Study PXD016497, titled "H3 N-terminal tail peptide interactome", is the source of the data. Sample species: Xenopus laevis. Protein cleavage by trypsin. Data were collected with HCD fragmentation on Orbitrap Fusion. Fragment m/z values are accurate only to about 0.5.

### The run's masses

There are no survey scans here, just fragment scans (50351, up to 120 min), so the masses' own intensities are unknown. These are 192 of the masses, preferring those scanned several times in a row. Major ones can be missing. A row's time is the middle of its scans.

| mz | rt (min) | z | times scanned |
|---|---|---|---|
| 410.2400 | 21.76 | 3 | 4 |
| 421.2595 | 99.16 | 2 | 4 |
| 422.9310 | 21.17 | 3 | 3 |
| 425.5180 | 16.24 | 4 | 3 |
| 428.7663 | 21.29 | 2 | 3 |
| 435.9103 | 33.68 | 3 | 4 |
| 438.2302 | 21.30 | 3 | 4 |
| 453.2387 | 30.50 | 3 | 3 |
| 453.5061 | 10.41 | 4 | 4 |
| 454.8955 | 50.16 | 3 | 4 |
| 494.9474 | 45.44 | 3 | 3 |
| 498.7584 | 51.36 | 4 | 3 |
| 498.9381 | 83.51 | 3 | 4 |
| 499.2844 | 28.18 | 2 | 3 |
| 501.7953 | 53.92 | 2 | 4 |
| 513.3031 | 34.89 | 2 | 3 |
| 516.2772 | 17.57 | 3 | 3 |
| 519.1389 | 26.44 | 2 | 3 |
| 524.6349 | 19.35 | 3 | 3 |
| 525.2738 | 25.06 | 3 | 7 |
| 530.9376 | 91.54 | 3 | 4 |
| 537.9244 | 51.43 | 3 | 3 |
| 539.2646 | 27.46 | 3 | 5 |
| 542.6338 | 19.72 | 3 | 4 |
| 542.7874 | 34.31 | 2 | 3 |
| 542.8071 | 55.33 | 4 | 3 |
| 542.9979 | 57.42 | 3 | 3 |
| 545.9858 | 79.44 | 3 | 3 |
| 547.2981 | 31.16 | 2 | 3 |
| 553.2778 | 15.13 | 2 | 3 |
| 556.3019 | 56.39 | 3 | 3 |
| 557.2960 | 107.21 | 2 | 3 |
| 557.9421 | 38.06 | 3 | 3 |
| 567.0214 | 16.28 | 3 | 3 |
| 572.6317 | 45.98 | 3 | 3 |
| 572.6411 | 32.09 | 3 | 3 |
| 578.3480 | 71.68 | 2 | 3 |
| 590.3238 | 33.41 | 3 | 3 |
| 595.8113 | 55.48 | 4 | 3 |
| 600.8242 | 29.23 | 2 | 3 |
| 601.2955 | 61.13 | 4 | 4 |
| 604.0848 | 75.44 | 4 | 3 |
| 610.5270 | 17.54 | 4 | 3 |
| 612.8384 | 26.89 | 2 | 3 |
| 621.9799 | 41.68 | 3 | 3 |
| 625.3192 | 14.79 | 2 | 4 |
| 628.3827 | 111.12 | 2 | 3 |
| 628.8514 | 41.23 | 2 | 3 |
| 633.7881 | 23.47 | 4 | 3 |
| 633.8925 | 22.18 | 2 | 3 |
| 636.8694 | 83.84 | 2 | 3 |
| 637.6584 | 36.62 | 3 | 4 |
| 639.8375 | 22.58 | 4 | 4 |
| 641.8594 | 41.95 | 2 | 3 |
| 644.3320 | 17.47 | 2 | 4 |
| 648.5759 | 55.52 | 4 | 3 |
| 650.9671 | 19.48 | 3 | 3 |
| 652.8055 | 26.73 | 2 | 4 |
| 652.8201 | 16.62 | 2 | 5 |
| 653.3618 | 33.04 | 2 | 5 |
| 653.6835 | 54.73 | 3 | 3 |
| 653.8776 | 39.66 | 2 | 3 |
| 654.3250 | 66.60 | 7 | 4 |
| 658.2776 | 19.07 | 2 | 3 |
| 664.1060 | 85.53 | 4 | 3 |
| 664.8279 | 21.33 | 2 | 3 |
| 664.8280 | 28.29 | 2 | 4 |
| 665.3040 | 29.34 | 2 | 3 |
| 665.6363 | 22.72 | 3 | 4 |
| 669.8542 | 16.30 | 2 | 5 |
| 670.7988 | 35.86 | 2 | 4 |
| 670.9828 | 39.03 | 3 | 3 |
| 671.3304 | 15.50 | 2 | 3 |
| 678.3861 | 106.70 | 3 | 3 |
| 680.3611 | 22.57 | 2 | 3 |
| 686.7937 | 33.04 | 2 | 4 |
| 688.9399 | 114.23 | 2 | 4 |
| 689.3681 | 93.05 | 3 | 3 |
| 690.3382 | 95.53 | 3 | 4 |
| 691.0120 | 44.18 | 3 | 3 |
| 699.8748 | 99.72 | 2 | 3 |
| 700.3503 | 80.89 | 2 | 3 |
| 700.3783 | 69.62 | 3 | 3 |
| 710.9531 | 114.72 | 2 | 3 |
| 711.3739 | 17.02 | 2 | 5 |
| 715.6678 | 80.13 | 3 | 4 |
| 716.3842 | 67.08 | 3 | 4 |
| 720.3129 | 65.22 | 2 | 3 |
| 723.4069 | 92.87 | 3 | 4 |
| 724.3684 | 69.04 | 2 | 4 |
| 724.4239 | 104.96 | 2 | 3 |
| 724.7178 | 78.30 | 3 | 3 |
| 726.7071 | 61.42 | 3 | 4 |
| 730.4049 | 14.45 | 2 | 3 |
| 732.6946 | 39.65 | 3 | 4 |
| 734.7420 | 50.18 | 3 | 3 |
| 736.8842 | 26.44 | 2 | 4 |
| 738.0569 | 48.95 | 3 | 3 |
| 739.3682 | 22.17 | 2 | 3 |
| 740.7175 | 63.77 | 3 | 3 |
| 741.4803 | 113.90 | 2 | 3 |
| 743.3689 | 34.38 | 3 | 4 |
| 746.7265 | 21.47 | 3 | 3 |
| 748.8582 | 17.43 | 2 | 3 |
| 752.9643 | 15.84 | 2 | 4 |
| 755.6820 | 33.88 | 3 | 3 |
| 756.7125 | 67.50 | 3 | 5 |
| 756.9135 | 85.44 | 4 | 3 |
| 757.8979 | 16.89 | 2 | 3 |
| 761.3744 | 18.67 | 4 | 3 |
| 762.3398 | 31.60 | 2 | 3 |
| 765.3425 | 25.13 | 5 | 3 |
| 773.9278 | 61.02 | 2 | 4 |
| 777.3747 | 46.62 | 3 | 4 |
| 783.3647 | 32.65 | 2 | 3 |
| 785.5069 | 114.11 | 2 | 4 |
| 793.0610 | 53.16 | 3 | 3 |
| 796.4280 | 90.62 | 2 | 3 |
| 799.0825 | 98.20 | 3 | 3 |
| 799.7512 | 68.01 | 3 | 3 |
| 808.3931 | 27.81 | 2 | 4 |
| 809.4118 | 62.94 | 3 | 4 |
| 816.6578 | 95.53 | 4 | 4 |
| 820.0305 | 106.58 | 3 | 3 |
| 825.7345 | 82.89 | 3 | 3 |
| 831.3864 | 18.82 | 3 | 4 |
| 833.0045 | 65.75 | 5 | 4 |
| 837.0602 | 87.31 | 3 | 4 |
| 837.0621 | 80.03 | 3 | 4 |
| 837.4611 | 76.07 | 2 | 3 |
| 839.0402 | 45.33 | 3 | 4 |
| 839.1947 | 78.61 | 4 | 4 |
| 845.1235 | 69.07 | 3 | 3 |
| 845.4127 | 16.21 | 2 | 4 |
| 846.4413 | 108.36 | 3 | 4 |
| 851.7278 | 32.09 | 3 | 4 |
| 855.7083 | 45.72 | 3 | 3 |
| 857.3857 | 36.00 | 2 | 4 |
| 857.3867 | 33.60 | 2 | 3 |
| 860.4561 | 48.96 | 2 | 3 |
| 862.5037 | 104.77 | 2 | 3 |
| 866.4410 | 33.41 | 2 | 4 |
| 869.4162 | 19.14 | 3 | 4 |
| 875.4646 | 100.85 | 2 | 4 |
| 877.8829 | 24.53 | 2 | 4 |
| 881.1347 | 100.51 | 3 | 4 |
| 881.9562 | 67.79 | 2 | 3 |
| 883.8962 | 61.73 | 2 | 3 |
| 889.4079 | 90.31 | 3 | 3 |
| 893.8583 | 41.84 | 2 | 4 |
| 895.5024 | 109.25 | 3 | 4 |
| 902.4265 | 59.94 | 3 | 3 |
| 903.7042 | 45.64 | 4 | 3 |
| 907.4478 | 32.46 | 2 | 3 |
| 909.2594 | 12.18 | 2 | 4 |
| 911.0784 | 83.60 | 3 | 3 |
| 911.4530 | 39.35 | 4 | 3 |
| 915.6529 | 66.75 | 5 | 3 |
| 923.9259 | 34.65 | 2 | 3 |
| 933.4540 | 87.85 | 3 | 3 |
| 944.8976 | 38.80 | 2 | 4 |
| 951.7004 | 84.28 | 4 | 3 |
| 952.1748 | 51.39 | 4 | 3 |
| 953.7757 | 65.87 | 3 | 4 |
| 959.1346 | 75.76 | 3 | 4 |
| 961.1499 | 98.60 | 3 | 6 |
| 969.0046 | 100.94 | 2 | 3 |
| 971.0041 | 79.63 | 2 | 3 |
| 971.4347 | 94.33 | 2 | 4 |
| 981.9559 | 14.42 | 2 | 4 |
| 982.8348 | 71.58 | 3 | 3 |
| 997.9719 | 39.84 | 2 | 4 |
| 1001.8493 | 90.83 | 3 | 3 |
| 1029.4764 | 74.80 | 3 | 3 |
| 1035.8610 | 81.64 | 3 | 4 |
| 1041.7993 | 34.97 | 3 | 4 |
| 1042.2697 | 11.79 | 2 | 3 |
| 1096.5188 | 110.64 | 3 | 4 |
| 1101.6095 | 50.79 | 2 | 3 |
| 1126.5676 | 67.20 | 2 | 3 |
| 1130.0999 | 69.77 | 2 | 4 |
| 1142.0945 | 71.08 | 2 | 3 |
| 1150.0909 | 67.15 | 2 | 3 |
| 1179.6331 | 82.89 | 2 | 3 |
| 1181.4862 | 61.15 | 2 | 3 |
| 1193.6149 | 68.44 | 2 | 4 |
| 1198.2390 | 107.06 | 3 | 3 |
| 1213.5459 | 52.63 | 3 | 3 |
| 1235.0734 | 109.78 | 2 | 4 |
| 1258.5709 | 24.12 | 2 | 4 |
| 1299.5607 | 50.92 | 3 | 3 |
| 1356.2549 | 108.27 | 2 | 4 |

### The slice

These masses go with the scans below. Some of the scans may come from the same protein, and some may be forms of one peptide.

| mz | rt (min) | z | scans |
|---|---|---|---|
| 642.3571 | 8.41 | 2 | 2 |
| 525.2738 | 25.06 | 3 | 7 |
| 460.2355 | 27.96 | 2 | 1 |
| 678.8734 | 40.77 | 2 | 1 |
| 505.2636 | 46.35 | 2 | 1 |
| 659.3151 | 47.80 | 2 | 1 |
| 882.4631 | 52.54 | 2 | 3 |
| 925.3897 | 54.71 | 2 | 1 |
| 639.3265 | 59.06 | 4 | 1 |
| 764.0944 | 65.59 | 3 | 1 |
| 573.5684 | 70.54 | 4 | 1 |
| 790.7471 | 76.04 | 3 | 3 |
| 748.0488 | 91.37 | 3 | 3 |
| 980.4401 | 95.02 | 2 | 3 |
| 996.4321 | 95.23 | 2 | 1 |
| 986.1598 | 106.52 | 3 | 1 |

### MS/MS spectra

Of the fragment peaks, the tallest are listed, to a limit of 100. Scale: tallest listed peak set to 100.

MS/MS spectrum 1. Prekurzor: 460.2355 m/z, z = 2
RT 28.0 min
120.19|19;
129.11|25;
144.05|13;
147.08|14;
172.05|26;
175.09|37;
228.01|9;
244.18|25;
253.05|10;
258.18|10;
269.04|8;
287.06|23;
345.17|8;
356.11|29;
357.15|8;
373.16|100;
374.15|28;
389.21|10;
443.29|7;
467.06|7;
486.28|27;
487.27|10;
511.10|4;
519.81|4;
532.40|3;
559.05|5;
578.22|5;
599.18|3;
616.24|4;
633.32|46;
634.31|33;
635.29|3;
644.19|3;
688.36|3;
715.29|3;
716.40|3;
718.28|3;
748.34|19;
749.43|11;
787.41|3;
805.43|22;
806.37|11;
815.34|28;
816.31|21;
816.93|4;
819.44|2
Possible identities: {"NGDFLPTR": 0.99}
From: 26S proteasome non-ATPase regulatory subunit 4 (psmd4.L, A0A1L8FDD6)
Assigned peaks: {"120.19": "immonium F", "144.05": "a2", "172.05": "b2", "175.09": "y1", "258.18": "y2-H2O", "269.04": "b3-H2O", "287.06": "b3", "356.11": "y3-NH3", "357.15": "y3-NH3 isotope", "373.16": "y3", "374.15": "y3 isotope", "486.28": "y4", "487.27": "y4 isotope", "633.32": "y5", "644.19": "b6", "748.34": "y6", "749.43": "y6 isotope", "787.41": "y7-H2O", "805.43": "y7", "806.37": "y7 isotope"}

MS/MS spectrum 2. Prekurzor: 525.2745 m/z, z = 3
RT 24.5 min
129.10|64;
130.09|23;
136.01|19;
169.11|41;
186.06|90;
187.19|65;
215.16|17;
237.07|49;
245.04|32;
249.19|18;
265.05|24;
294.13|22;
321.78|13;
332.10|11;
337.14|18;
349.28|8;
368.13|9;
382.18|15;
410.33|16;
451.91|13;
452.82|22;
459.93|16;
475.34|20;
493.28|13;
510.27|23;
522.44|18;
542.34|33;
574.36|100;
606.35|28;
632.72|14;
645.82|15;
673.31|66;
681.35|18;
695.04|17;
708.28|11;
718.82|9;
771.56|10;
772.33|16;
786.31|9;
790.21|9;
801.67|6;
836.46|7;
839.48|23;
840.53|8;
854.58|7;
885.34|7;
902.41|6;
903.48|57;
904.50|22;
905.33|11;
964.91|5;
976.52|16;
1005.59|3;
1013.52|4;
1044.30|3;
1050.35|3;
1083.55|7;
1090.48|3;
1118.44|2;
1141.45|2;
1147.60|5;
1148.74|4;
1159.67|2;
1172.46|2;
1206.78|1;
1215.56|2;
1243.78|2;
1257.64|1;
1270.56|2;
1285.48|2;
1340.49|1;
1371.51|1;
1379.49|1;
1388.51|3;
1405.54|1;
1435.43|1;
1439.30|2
Possible identities: {"GQIGAPM[Oxidation]PGKVIDM[Oxidation]K": 0.90}
From: Pyruvate carboxylase (LOC108715122, A0A1L8GCZ4)
Assigned peaks: {"129.10": "y1-H2O", "186.06": "b2", "294.13": "y2", "410.33": "b5-NH3", "522.44": "y4", "574.36": "y10++", "695.04": "y13++", "885.34": "y8-H2O", "903.48": "y8", "904.50": "y8 isotope", "1050.35": "y9", "1147.60": "y10", "1148.74": "y10 isotope", "1388.51": "y13"}

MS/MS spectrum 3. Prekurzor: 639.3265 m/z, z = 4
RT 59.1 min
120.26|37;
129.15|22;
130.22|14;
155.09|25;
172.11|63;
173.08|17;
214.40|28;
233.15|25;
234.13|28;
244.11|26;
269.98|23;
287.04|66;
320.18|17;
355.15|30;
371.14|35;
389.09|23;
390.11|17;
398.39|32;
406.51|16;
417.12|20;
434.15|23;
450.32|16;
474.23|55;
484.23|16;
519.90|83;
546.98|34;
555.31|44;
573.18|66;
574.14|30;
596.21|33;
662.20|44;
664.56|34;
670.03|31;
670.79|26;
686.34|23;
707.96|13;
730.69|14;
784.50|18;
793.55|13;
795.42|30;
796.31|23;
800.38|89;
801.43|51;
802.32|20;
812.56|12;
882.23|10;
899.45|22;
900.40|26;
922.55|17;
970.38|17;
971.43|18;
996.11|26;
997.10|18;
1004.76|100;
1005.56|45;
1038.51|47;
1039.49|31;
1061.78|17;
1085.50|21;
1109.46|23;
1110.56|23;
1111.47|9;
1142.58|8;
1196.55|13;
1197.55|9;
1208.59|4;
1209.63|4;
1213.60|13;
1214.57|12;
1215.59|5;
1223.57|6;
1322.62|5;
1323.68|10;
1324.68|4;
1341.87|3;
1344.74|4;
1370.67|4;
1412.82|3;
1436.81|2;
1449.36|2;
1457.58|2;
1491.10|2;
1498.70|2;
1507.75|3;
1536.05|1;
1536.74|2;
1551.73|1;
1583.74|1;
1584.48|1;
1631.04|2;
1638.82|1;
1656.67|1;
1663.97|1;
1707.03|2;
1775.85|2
Possible identities: {"NGDFLPTRLQAQQDAVNIVCHSK": 0.99}
From: 26S proteasome non-ATPase regulatory subunit 4 (psmd4.L, A0A1L8FDD6)
Assigned peaks: {"129.15": "y1-H2O", "155.09": "b2-NH3", "172.11": "b2", "234.13": "y2", "269.98": "b3-NH3", "287.04": "b3", "371.14": "y3", "417.12": "b4-NH3", "434.15": "b4", "450.32": "y8++", "474.23": "y4", "573.18": "y5", "574.14": "y5 isotope", "670.03": "y18+++", "686.34": "y6", "707.96": "y19+++", "795.42": "y21+++", "800.38": "y7", "801.43": "y7 isotope", "899.45": "y8", "970.38": "y9", "1004.76": "y18++", "1085.50": "y10", "1142.58": "b10", "1196.55": "y11-NH3 or b11-NH3", "1213.60": "y11 or b11", "1323.68": "b12-H2O", "1324.68": "b12-H2O isotope", "1412.82": "y13"}

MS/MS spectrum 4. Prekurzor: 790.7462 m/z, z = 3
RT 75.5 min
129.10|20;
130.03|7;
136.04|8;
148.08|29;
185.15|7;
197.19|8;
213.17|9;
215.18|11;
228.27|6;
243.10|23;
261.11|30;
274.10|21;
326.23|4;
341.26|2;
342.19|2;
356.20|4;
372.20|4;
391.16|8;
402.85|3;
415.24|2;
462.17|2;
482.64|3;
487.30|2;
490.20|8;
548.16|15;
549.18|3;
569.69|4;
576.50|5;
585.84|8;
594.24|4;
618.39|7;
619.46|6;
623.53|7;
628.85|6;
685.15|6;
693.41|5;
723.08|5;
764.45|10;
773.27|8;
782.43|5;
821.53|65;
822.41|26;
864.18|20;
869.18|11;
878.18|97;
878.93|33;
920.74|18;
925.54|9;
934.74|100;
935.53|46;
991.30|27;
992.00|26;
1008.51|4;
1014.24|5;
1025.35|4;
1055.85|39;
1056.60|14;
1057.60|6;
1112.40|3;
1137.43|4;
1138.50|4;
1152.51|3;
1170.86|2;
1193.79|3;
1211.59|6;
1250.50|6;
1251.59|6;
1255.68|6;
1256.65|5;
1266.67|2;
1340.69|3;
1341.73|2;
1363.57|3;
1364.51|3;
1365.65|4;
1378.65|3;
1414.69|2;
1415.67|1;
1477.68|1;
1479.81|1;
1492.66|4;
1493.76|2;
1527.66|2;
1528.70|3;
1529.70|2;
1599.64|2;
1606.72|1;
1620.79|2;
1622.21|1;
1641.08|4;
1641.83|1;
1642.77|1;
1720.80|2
Possible identities: {"KVYVKPDMHLEGEDLLLEIE": 0.99}
From: Pyruvate carboxylase (LOC108715122, A0A1L8GCZ4)
Assigned peaks: {"136.04": "immonium Y", "148.08": "y1", "228.27": "b2", "243.10": "y2-H2O", "261.11": "y2", "372.20": "y3-H2O", "391.16": "b3", "490.20": "b4", "548.16": "b14+++", "618.39": "b5", "821.53": "b14++", "869.18": "b15-H2O++", "878.18": "b15++", "925.54": "b16-H2O++", "934.74": "b16++", "991.30": "b17++", "1055.85": "b18++", "1211.59": "b10", "1340.69": "b11", "1341.73": "b11 isotope", "1641.83": "b14", "1642.77": "b14 isotope"}

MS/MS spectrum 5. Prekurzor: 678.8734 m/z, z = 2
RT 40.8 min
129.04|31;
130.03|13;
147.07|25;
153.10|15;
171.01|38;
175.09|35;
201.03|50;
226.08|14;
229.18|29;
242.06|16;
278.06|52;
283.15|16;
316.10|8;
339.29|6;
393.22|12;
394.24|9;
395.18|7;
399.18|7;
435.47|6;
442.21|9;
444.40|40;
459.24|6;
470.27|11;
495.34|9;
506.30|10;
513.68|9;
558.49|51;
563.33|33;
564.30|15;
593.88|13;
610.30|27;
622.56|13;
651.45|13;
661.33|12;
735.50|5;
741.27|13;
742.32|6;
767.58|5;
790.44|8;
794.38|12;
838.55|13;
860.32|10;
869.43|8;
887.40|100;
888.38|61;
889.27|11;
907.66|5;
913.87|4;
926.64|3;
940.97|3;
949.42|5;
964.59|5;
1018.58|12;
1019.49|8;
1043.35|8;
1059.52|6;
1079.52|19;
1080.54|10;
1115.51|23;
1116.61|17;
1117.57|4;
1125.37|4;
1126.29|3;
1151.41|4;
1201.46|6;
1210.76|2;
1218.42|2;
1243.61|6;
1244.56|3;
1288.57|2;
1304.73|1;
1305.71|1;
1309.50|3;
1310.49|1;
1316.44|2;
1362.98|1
Possible identities: {"IGAPMPGKVIDMK": 0.99}
From: Pyruvate carboxylase (LOC108715122, A0A1L8GCZ4)
Assigned peaks: {"129.04": "y1-H2O", "147.07": "y1", "153.10": "b2-H2O", "171.01": "b2", "242.06": "b3", "278.06": "y2", "339.29": "b4", "393.22": "y3", "442.21": "a5", "444.40": "y8++", "470.27": "b5", "506.30": "y4", "558.49": "y10++", "593.88": "y11++", "622.56": "y12++", "790.44": "y7", "869.43": "y8-H2O", "887.40": "y8", "888.38": "y8 isotope", "964.59": "b10", "1018.58": "y9", "1019.49": "y9 isotope", "1079.52": "b11", "1080.54": "b11 isotope", "1115.51": "y10", "1116.61": "y10 isotope", "1243.61": "y12", "1244.56": "y12 isotope"}

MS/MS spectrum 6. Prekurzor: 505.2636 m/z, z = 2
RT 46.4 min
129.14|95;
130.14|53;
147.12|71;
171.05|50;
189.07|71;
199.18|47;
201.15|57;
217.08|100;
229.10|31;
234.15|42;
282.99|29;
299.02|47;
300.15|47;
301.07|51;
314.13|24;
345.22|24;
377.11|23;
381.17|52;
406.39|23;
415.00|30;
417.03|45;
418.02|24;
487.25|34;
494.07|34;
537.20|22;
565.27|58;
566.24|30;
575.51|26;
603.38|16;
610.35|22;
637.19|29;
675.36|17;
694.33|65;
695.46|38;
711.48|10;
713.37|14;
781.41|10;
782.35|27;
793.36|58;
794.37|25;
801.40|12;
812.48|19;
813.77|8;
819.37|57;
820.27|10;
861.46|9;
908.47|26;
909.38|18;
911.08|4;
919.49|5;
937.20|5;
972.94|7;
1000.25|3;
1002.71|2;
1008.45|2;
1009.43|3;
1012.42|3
Possible identities: {"TDVEAIFSK": 0.99}
From: Heterogeneous nuclear ribonucleoprotein C (C1/C2) S homeolog isoform X1 (hnrnpc.S, A0A8J1LHZ0)
Assigned peaks: {"129.14": "y1-H2O", "147.12": "y1", "189.07": "a2", "217.08": "b2", "234.15": "y2", "381.17": "y3", "494.07": "y4", "565.27": "y5", "694.33": "y6", "695.46": "y6 isotope", "793.36": "y7", "794.37": "y7 isotope", "908.47": "y8", "909.38": "y8 isotope"}

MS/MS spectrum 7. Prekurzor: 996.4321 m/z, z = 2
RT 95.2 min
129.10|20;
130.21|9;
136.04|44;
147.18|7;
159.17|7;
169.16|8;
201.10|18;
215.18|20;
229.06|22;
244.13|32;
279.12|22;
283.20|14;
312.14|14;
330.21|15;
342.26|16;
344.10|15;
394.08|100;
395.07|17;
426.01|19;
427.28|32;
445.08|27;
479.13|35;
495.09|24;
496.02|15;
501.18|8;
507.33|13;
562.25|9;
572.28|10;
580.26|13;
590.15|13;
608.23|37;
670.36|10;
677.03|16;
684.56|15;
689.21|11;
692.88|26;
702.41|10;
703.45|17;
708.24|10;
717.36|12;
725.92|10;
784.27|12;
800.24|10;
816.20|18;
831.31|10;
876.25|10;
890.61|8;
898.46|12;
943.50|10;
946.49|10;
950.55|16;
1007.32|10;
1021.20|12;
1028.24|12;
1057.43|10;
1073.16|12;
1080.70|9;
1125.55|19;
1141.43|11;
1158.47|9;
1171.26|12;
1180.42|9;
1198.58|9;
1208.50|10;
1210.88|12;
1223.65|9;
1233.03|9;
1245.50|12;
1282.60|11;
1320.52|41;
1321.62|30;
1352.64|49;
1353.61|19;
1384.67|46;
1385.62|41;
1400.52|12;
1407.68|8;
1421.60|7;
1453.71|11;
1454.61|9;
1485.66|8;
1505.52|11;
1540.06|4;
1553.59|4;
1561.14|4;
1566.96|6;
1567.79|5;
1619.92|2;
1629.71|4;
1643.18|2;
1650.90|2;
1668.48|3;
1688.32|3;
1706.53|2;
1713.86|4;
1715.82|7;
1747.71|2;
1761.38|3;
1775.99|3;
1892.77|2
Possible identities: {"YDDITPEDIM[Dioxidation]SAAMYPK": 0.45, "YDDITPEDIMSAAM[Dioxidation]YPK": 0.15, "something else": 0.40}
From: Pyruvate carboxylase (LOC108715122, A0A1L8GCZ4), if the peptide is right
Assigned peaks (best match): {"129.10": "y1-H2O", "147.18": "y1", "244.13": "y2", "279.12": "b2", "394.08": "b3", "395.07": "b3 isotope", "479.13": "a4", "507.33": "b4", "580.26": "a5", "590.15": "b5-H2O", "608.23": "b5", "692.88": "y12++", "1141.43": "y10-NH3", "1158.47": "y10", "1384.67": "y12", "1385.62": "y12 isotope", "1454.61": "b13", "1485.66": "y13", "1713.86": "y15"}

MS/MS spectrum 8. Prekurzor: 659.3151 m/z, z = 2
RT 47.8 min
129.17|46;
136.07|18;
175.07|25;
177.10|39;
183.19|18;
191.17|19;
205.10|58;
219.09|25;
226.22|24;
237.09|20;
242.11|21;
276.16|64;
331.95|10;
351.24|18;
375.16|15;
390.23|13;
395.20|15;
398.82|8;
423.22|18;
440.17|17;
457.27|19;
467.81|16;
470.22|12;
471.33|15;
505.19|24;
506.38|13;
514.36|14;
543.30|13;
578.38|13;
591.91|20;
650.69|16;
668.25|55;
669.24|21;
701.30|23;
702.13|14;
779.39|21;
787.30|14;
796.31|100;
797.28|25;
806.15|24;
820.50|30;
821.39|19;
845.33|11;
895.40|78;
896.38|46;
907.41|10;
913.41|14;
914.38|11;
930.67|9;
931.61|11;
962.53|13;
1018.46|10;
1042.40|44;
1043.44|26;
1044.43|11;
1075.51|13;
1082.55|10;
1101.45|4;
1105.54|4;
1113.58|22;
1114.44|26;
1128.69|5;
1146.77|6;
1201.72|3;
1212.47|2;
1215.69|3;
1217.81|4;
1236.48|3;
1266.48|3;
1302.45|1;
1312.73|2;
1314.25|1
Possible identities: {"GFAFVQYSNER": 0.99}
From: Heterogeneous nuclear ribonucleoprotein C (C1/C2) S homeolog isoform X1 (hnrnpc.S, A0A8J1LHZ0)
Assigned peaks: {"136.07": "immonium Y", "175.07": "y1", "177.10": "a2", "205.10": "b2", "276.16": "b3", "395.20": "a4", "398.82": "y6++", "423.22": "b4", "505.19": "y4", "668.25": "y5", "669.24": "y5 isotope", "796.31": "y6", "797.28": "y6 isotope", "895.40": "y7", "896.38": "y7 isotope", "1042.40": "y8", "1043.44": "y8 isotope", "1113.58": "y9"}

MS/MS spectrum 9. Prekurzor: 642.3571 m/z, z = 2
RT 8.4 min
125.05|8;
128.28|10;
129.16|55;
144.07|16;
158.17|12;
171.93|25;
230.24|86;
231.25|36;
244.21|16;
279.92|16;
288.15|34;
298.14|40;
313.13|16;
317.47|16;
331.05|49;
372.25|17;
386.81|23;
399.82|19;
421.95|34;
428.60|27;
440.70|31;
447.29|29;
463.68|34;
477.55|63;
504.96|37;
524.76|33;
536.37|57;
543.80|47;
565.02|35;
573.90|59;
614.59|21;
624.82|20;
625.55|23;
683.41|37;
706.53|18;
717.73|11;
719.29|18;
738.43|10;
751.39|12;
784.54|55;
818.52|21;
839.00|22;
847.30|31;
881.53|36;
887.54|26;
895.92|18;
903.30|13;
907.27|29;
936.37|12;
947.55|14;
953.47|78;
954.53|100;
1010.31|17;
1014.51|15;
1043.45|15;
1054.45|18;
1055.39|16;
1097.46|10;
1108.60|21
Possible identities: {"TKTPGPGAQSALR": 0.85, "something else": 0.15}
From: Small ribosomal subunit protein uS11 (rps14.L, A0A8J0UNT7)
Assigned peaks: {"230.24": "b2", "288.15": "y2", "313.13": "b3-H2O", "331.05": "b3", "477.55": "y10++", "907.27": "b10-H2O", "936.37": "y10-NH3", "953.47": "y10", "1054.45": "y11"}

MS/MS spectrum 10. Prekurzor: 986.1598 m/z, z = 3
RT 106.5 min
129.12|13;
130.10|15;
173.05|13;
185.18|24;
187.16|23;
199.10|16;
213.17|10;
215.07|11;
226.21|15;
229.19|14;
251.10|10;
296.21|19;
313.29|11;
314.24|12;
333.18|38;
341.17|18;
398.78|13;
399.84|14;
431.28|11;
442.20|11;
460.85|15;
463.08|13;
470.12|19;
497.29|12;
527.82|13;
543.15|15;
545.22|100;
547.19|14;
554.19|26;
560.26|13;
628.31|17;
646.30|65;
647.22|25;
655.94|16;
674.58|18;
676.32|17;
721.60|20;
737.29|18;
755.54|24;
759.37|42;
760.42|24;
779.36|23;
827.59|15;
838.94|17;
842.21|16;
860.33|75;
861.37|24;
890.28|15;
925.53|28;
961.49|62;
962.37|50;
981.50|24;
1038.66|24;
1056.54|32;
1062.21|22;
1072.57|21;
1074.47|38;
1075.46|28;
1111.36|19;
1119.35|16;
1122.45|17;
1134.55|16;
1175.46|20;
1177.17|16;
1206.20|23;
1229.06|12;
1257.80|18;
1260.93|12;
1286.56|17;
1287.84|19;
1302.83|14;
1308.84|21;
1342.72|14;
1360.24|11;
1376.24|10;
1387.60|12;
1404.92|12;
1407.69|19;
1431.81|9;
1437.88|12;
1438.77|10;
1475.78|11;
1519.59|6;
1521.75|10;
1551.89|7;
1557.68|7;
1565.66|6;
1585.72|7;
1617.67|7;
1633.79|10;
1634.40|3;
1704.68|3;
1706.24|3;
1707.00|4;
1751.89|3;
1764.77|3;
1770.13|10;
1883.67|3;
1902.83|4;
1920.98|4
Possible identities: {"SNPENNVGLITLANNCEVLTTLTPDTGR": 0.99}
From: 26S proteasome non-ATPase regulatory subunit 4 (psmd4.L, A0A1L8FDD6)
Assigned peaks: {"333.18": "y3", "545.22": "y5", "628.31": "y6-H2O or a6", "646.30": "y6", "647.22": "y6 isotope", "737.29": "b7-H2O", "759.37": "y7", "860.33": "y8", "861.37": "y8 isotope", "925.53": "b9", "961.49": "y9", "1038.66": "b10", "1056.54": "y10-H2O", "1074.47": "y10", "1075.46": "y10 isotope", "1122.45": "b11-NH3", "1302.83": "y12", "1387.60": "y13-H2O", "1437.88": "b14", "1438.77": "b14 isotope", "1519.59": "y14", "1551.89": "b15", "1633.79": "y15", "1704.68": "y16"}

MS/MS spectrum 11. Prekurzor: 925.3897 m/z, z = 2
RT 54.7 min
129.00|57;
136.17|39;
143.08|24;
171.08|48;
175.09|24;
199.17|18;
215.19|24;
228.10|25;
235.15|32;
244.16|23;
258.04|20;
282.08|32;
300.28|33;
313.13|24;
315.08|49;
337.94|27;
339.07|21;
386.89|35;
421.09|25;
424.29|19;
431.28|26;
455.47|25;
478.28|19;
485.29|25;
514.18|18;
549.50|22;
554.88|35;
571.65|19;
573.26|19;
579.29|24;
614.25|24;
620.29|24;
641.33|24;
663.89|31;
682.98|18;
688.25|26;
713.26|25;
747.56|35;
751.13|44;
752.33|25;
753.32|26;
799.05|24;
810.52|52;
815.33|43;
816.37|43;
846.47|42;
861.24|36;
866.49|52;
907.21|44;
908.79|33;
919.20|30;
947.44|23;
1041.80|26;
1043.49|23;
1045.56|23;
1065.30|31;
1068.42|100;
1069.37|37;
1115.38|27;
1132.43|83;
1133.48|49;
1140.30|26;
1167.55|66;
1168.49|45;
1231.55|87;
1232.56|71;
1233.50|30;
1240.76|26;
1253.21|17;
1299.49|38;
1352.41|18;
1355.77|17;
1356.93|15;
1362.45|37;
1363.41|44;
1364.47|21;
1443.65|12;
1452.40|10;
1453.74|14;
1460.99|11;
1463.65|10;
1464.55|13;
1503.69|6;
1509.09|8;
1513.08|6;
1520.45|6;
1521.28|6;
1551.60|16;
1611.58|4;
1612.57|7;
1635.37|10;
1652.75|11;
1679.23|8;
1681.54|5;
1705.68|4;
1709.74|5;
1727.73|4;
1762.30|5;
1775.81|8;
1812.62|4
Possible identities: {"GLESTMVCVDNSEYM[Oxidation]R": 0.99}
From: 26S proteasome non-ATPase regulatory subunit 4 (psmd4.L, A0A1L8FDD6)
Assigned peaks: {"136.17": "immonium Y", "143.08": "a2", "171.08": "b2", "175.09": "y1", "282.08": "b3-H2O", "300.28": "b3", "485.29": "y3", "614.25": "y4", "815.33": "y6", "1115.38": "y9-NH3", "1132.43": "y9", "1133.48": "y9 isotope", "1231.55": "y10", "1232.56": "y10 isotope", "1362.45": "y11", "1463.65": "y12"}

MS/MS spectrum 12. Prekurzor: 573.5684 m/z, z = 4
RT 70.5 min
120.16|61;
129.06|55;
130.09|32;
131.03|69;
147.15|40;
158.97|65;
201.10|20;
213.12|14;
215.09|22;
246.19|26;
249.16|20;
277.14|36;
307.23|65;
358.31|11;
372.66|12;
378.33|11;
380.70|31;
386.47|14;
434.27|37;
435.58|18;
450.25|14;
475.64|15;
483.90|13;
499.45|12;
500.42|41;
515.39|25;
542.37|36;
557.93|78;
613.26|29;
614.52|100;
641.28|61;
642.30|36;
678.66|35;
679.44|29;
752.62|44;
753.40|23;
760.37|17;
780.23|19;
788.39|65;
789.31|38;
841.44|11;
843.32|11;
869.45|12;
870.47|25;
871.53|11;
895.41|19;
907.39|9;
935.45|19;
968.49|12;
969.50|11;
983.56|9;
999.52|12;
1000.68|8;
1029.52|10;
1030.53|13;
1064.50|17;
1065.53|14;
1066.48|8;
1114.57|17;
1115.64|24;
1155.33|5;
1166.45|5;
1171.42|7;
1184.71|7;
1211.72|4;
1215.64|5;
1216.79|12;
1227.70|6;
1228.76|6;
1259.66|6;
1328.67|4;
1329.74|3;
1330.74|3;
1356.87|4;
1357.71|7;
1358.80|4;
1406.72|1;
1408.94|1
Possible identities: {"AGQREVFFELN[Deamidated]GQLRSVLVK": 0.85, "something else": 0.15}
From: Pyruvate carboxylase (LOC108715122, A0A1L8GCZ4)
Assigned peaks: {"120.16": "immonium F", "129.06": "b2", "147.15": "y1", "246.19": "y2", "500.42": "y9++", "542.37": "b5", "557.93": "y10++", "614.52": "y11++", "641.28": "b6", "752.62": "y13++", "760.37": "a7", "788.39": "b7", "789.31": "b7 isotope", "935.45": "b8", "999.52": "y9", "1000.68": "y9 isotope", "1064.50": "b9", "1065.53": "b9 isotope", "1114.57": "y10", "1227.70": "y11", "1228.76": "y11 isotope", "1356.87": "y12"}

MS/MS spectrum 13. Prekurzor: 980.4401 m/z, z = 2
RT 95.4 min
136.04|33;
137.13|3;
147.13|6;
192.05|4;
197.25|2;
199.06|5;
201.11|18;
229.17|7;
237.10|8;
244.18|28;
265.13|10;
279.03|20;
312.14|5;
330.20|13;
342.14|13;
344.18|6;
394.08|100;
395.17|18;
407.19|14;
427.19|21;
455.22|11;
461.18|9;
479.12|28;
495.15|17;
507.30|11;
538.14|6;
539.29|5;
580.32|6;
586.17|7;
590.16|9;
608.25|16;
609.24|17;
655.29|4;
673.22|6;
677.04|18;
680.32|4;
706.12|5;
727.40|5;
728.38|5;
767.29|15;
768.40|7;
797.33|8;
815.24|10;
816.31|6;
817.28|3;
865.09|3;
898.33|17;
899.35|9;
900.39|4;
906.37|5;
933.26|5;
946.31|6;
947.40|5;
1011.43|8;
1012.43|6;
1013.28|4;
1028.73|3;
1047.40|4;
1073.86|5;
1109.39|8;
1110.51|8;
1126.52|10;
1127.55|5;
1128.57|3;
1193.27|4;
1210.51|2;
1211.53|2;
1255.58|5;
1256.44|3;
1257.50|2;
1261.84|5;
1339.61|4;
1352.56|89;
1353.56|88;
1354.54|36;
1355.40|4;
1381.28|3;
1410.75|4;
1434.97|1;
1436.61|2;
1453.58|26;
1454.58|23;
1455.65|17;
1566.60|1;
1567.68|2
Possible identities: {"YDDITPEDIMSAAMYPK": 0.99}
From: Pyruvate carboxylase (LOC108715122, A0A1L8GCZ4)
Assigned peaks: {"147.13": "y1", "244.18": "y2", "279.03": "b2", "394.08": "b3", "395.17": "b3 isotope", "407.19": "y3", "479.12": "a4", "507.30": "b4", "538.14": "y4", "580.32": "a5", "590.16": "b5-H2O", "608.25": "b5", "609.24": "y5", "677.04": "y12++", "680.32": "y6", "727.40": "y13++", "767.29": "y7", "768.40": "y7 isotope", "898.33": "y8", "899.35": "y8 isotope", "1011.43": "y9", "1012.43": "y9 isotope", "1109.39": "y10-NH3", "1126.52": "y10", "1127.55": "y10 isotope", "1255.58": "y11", "1256.44": "y11 isotope", "1352.56": "y12", "1353.56": "y12 isotope", "1436.61": "y13-NH3", "1453.58": "y13", "1454.58": "y13 isotope"}

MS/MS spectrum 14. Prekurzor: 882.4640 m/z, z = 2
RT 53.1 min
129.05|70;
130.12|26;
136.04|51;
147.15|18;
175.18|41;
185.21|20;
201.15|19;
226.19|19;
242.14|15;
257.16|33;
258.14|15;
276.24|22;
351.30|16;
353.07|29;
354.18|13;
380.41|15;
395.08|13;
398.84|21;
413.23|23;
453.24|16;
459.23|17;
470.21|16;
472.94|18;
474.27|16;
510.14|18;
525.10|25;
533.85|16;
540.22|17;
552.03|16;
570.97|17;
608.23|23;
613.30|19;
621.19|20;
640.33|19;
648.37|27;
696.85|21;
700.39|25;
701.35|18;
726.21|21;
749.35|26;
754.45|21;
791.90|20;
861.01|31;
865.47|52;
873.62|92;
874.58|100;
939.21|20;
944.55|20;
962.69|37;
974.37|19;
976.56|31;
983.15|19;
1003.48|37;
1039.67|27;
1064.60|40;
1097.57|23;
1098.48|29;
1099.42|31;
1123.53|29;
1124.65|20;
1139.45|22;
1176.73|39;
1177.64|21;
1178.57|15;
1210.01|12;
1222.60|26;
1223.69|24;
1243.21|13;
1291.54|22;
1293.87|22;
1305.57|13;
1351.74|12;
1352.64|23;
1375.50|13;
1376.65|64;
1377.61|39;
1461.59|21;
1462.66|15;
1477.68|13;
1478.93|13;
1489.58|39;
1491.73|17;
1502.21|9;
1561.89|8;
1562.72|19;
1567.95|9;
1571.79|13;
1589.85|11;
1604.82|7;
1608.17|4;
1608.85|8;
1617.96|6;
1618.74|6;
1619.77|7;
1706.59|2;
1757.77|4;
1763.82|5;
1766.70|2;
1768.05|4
Against scan 12, the neutral mass is about 527.33 Da lighter. Shared peaks include scan 12's b2 and b9. Moved by the same mass: scan 12's y11 to 700.39 (y6 here).
Possible identities: {"AGQREVFFELNGQLR": 0.99}
From: Pyruvate carboxylase (LOC108715122, A0A1L8GCZ4)
Assigned peaks: {"129.05": "b2", "175.18": "y1", "257.16": "b3", "413.23": "b4", "613.30": "a6", "700.39": "y6", "754.45": "y12++", "873.62": "prec-H2O++", "976.56": "y8", "1064.60": "b9", "1123.53": "y9", "1124.65": "y9 isotope", "1222.60": "y10", "1223.69": "y10 isotope", "1291.54": "b11", "1351.74": "y11", "1561.89": "a14", "1571.79": "b14-H2O", "1589.85": "b14", "1617.96": "y13-H2O"}

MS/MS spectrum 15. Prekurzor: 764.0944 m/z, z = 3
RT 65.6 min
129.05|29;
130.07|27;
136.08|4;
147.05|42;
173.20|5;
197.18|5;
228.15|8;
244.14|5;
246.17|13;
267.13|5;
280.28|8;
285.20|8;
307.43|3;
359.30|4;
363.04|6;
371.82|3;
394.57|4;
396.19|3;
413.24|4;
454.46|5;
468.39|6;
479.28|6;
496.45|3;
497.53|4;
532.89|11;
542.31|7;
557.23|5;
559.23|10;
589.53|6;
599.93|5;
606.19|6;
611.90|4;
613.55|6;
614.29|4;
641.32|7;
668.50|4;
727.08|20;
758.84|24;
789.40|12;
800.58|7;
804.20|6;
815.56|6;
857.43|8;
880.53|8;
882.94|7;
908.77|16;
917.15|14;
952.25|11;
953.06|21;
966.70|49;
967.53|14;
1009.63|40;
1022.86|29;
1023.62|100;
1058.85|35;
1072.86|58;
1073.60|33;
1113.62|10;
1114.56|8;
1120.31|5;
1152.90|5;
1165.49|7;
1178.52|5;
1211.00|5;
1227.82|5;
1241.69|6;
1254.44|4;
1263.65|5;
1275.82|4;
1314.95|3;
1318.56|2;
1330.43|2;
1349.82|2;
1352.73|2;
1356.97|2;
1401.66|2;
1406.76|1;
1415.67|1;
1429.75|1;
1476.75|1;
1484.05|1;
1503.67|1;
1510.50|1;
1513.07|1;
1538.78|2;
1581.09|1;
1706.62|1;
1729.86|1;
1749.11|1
Compared with scan 12, the neutral mass is about 0.98 Da lighter. Recurring here: that scan's b5, b6, y1 and y2.
Possible identities: {"AGQREVFFELNGQLRSVLVK": 0.99}
From: Pyruvate carboxylase (LOC108715122, A0A1L8GCZ4)
Assigned peaks: {"147.05": "y1", "228.15": "y2-H2O", "246.17": "y2", "359.30": "y3", "396.19": "b4-NH3", "413.24": "b4", "468.39": "b8++", "532.89": "b9++", "542.31": "b5", "557.23": "y10++", "589.53": "b10++", "641.32": "b6", "908.77": "b16-NH3++", "917.15": "b16++", "966.70": "b17++", "1022.86": "b18++", "1072.86": "b19++", "1113.62": "y10", "1114.56": "y10 isotope", "1476.75": "b13", "1749.11": "y15"}

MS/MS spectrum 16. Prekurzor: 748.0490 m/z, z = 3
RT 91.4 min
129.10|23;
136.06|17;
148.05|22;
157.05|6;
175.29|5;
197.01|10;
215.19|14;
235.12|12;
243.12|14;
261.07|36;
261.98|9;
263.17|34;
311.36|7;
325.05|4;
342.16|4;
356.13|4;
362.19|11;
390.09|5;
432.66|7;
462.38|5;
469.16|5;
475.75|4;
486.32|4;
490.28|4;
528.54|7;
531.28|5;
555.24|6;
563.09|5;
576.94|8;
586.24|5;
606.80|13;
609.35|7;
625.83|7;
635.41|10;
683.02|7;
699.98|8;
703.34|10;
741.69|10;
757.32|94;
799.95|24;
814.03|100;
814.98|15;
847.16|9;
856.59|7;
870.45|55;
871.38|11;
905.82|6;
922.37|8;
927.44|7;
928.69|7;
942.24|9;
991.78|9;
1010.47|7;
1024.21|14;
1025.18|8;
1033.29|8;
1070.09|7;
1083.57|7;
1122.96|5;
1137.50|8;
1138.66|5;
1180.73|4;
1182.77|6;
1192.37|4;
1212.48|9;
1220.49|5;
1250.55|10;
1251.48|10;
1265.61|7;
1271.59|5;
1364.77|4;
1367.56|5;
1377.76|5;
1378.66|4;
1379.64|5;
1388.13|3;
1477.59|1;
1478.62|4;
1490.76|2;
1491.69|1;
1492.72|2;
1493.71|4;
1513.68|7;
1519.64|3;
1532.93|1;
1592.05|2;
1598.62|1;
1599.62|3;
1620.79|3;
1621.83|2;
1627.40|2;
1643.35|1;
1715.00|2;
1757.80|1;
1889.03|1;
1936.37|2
Compared with scan 4, the neutral mass is about 128.09 Da lighter. Recurring here: scan 4's y1 and y2. Moved by the same mass: that scan's b3 to 263.17 (b2 here), b4 to 362.19 (b3 here), b5 to 490.28 (b4 here), b10 to 1083.57 (b9 here), b11 to 1212.48 (b10 here).
Possible identities: {"VYVKPDMHLEGEDLLLEIE": 0.99}
From: Pyruvate carboxylase (LOC108715122, A0A1L8GCZ4)
Assigned peaks: {"136.06": "immonium Y", "148.05": "y1", "235.12": "a2", "243.12": "y2-H2O", "261.07": "y2", "263.17": "b2", "362.19": "b3", "390.09": "y3", "490.28": "b4", "606.80": "b10++", "635.41": "b11++", "699.98": "b12++", "757.32": "b13++", "814.03": "b14++", "870.45": "b15++", "991.78": "b17++", "1083.57": "b9", "1212.48": "b10", "1251.48": "b11-H2O", "1513.68": "b13"}

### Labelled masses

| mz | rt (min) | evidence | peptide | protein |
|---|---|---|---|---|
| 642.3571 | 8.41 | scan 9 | TKTPGPGAQSALR | rps14.L |
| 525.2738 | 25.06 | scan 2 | GQIGAPM[Oxidation]PGKVIDM[Oxidation]K | Pyruvate carboxylase (A0A1L8GCZ4) |
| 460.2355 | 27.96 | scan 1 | NGDFLPTR | psmd4.L |
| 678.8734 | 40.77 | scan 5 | IGAPMPGKVIDMK | Pyruvate carboxylase (A0A1L8GCZ4) |
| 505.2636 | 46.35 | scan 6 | TDVEAIFSK | hnrnpc.S |
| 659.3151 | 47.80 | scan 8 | GFAFVQYSNER | hnrnpc.S |
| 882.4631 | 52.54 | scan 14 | AGQREVFFELNGQLR | Pyruvate carboxylase (A0A1L8GCZ4) |
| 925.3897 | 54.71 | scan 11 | GLESTMVCVDNSEYM[Oxidation]R | psmd4.L |
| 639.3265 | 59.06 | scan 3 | NGDFLPTRLQAQQDAVNIVCHSK | psmd4.L |
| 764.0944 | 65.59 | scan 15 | AGQREVFFELNGQLRSVLVK | Pyruvate carboxylase (A0A1L8GCZ4) |
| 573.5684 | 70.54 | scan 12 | AGQREVFFELN[Deamidated]GQLRSVLVK | Pyruvate carboxylase (A0A1L8GCZ4) |
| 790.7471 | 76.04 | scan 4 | KVYVKPDMHLEGEDLLLEIE | Pyruvate carboxylase (A0A1L8GCZ4) |
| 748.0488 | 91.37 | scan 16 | VYVKPDMHLEGEDLLLEIE | Pyruvate carboxylase (A0A1L8GCZ4) |
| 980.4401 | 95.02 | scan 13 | YDDITPEDIMSAAMYPK | Pyruvate carboxylase (A0A1L8GCZ4) |
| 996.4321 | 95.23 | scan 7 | YDDITPEDIM[Dioxidation]SAAMYPK (only a guess) | Pyruvate carboxylase (A0A1L8GCZ4), if the peptide is right |
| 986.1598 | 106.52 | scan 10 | SNPENNVGLITLANNCEVLTTLTPDTGR | psmd4.L |

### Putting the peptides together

- Scans 1, 3, 10 and 11: 4 peptides of 26S proteasome non-ATPase regulatory subunit 4 (psmd4.L, A0A1L8FDD6). These scans cover residues 2-40 and 43-70 of its 377 residues.
- Scans 2, 4, 5, 12, 13, 14, 15 and 16: 7 peptides of Pyruvate carboxylase (LOC108715122, A0A1L8GCZ4). These scans cover residues 998-1014, 1070-1089, 1109-1123 and 1158-1177 of its 1177 residues. Scan 7 may belong here too.
- Scans 6 and 8: 2 peptides of Heterogeneous nuclear ribonucleoprotein C (C1/C2) S homeolog isoform X1 (hnrnpc.S, A0A8J1LHZ0). These scans cover residues 42-50 and 62-72 of its 293 residues.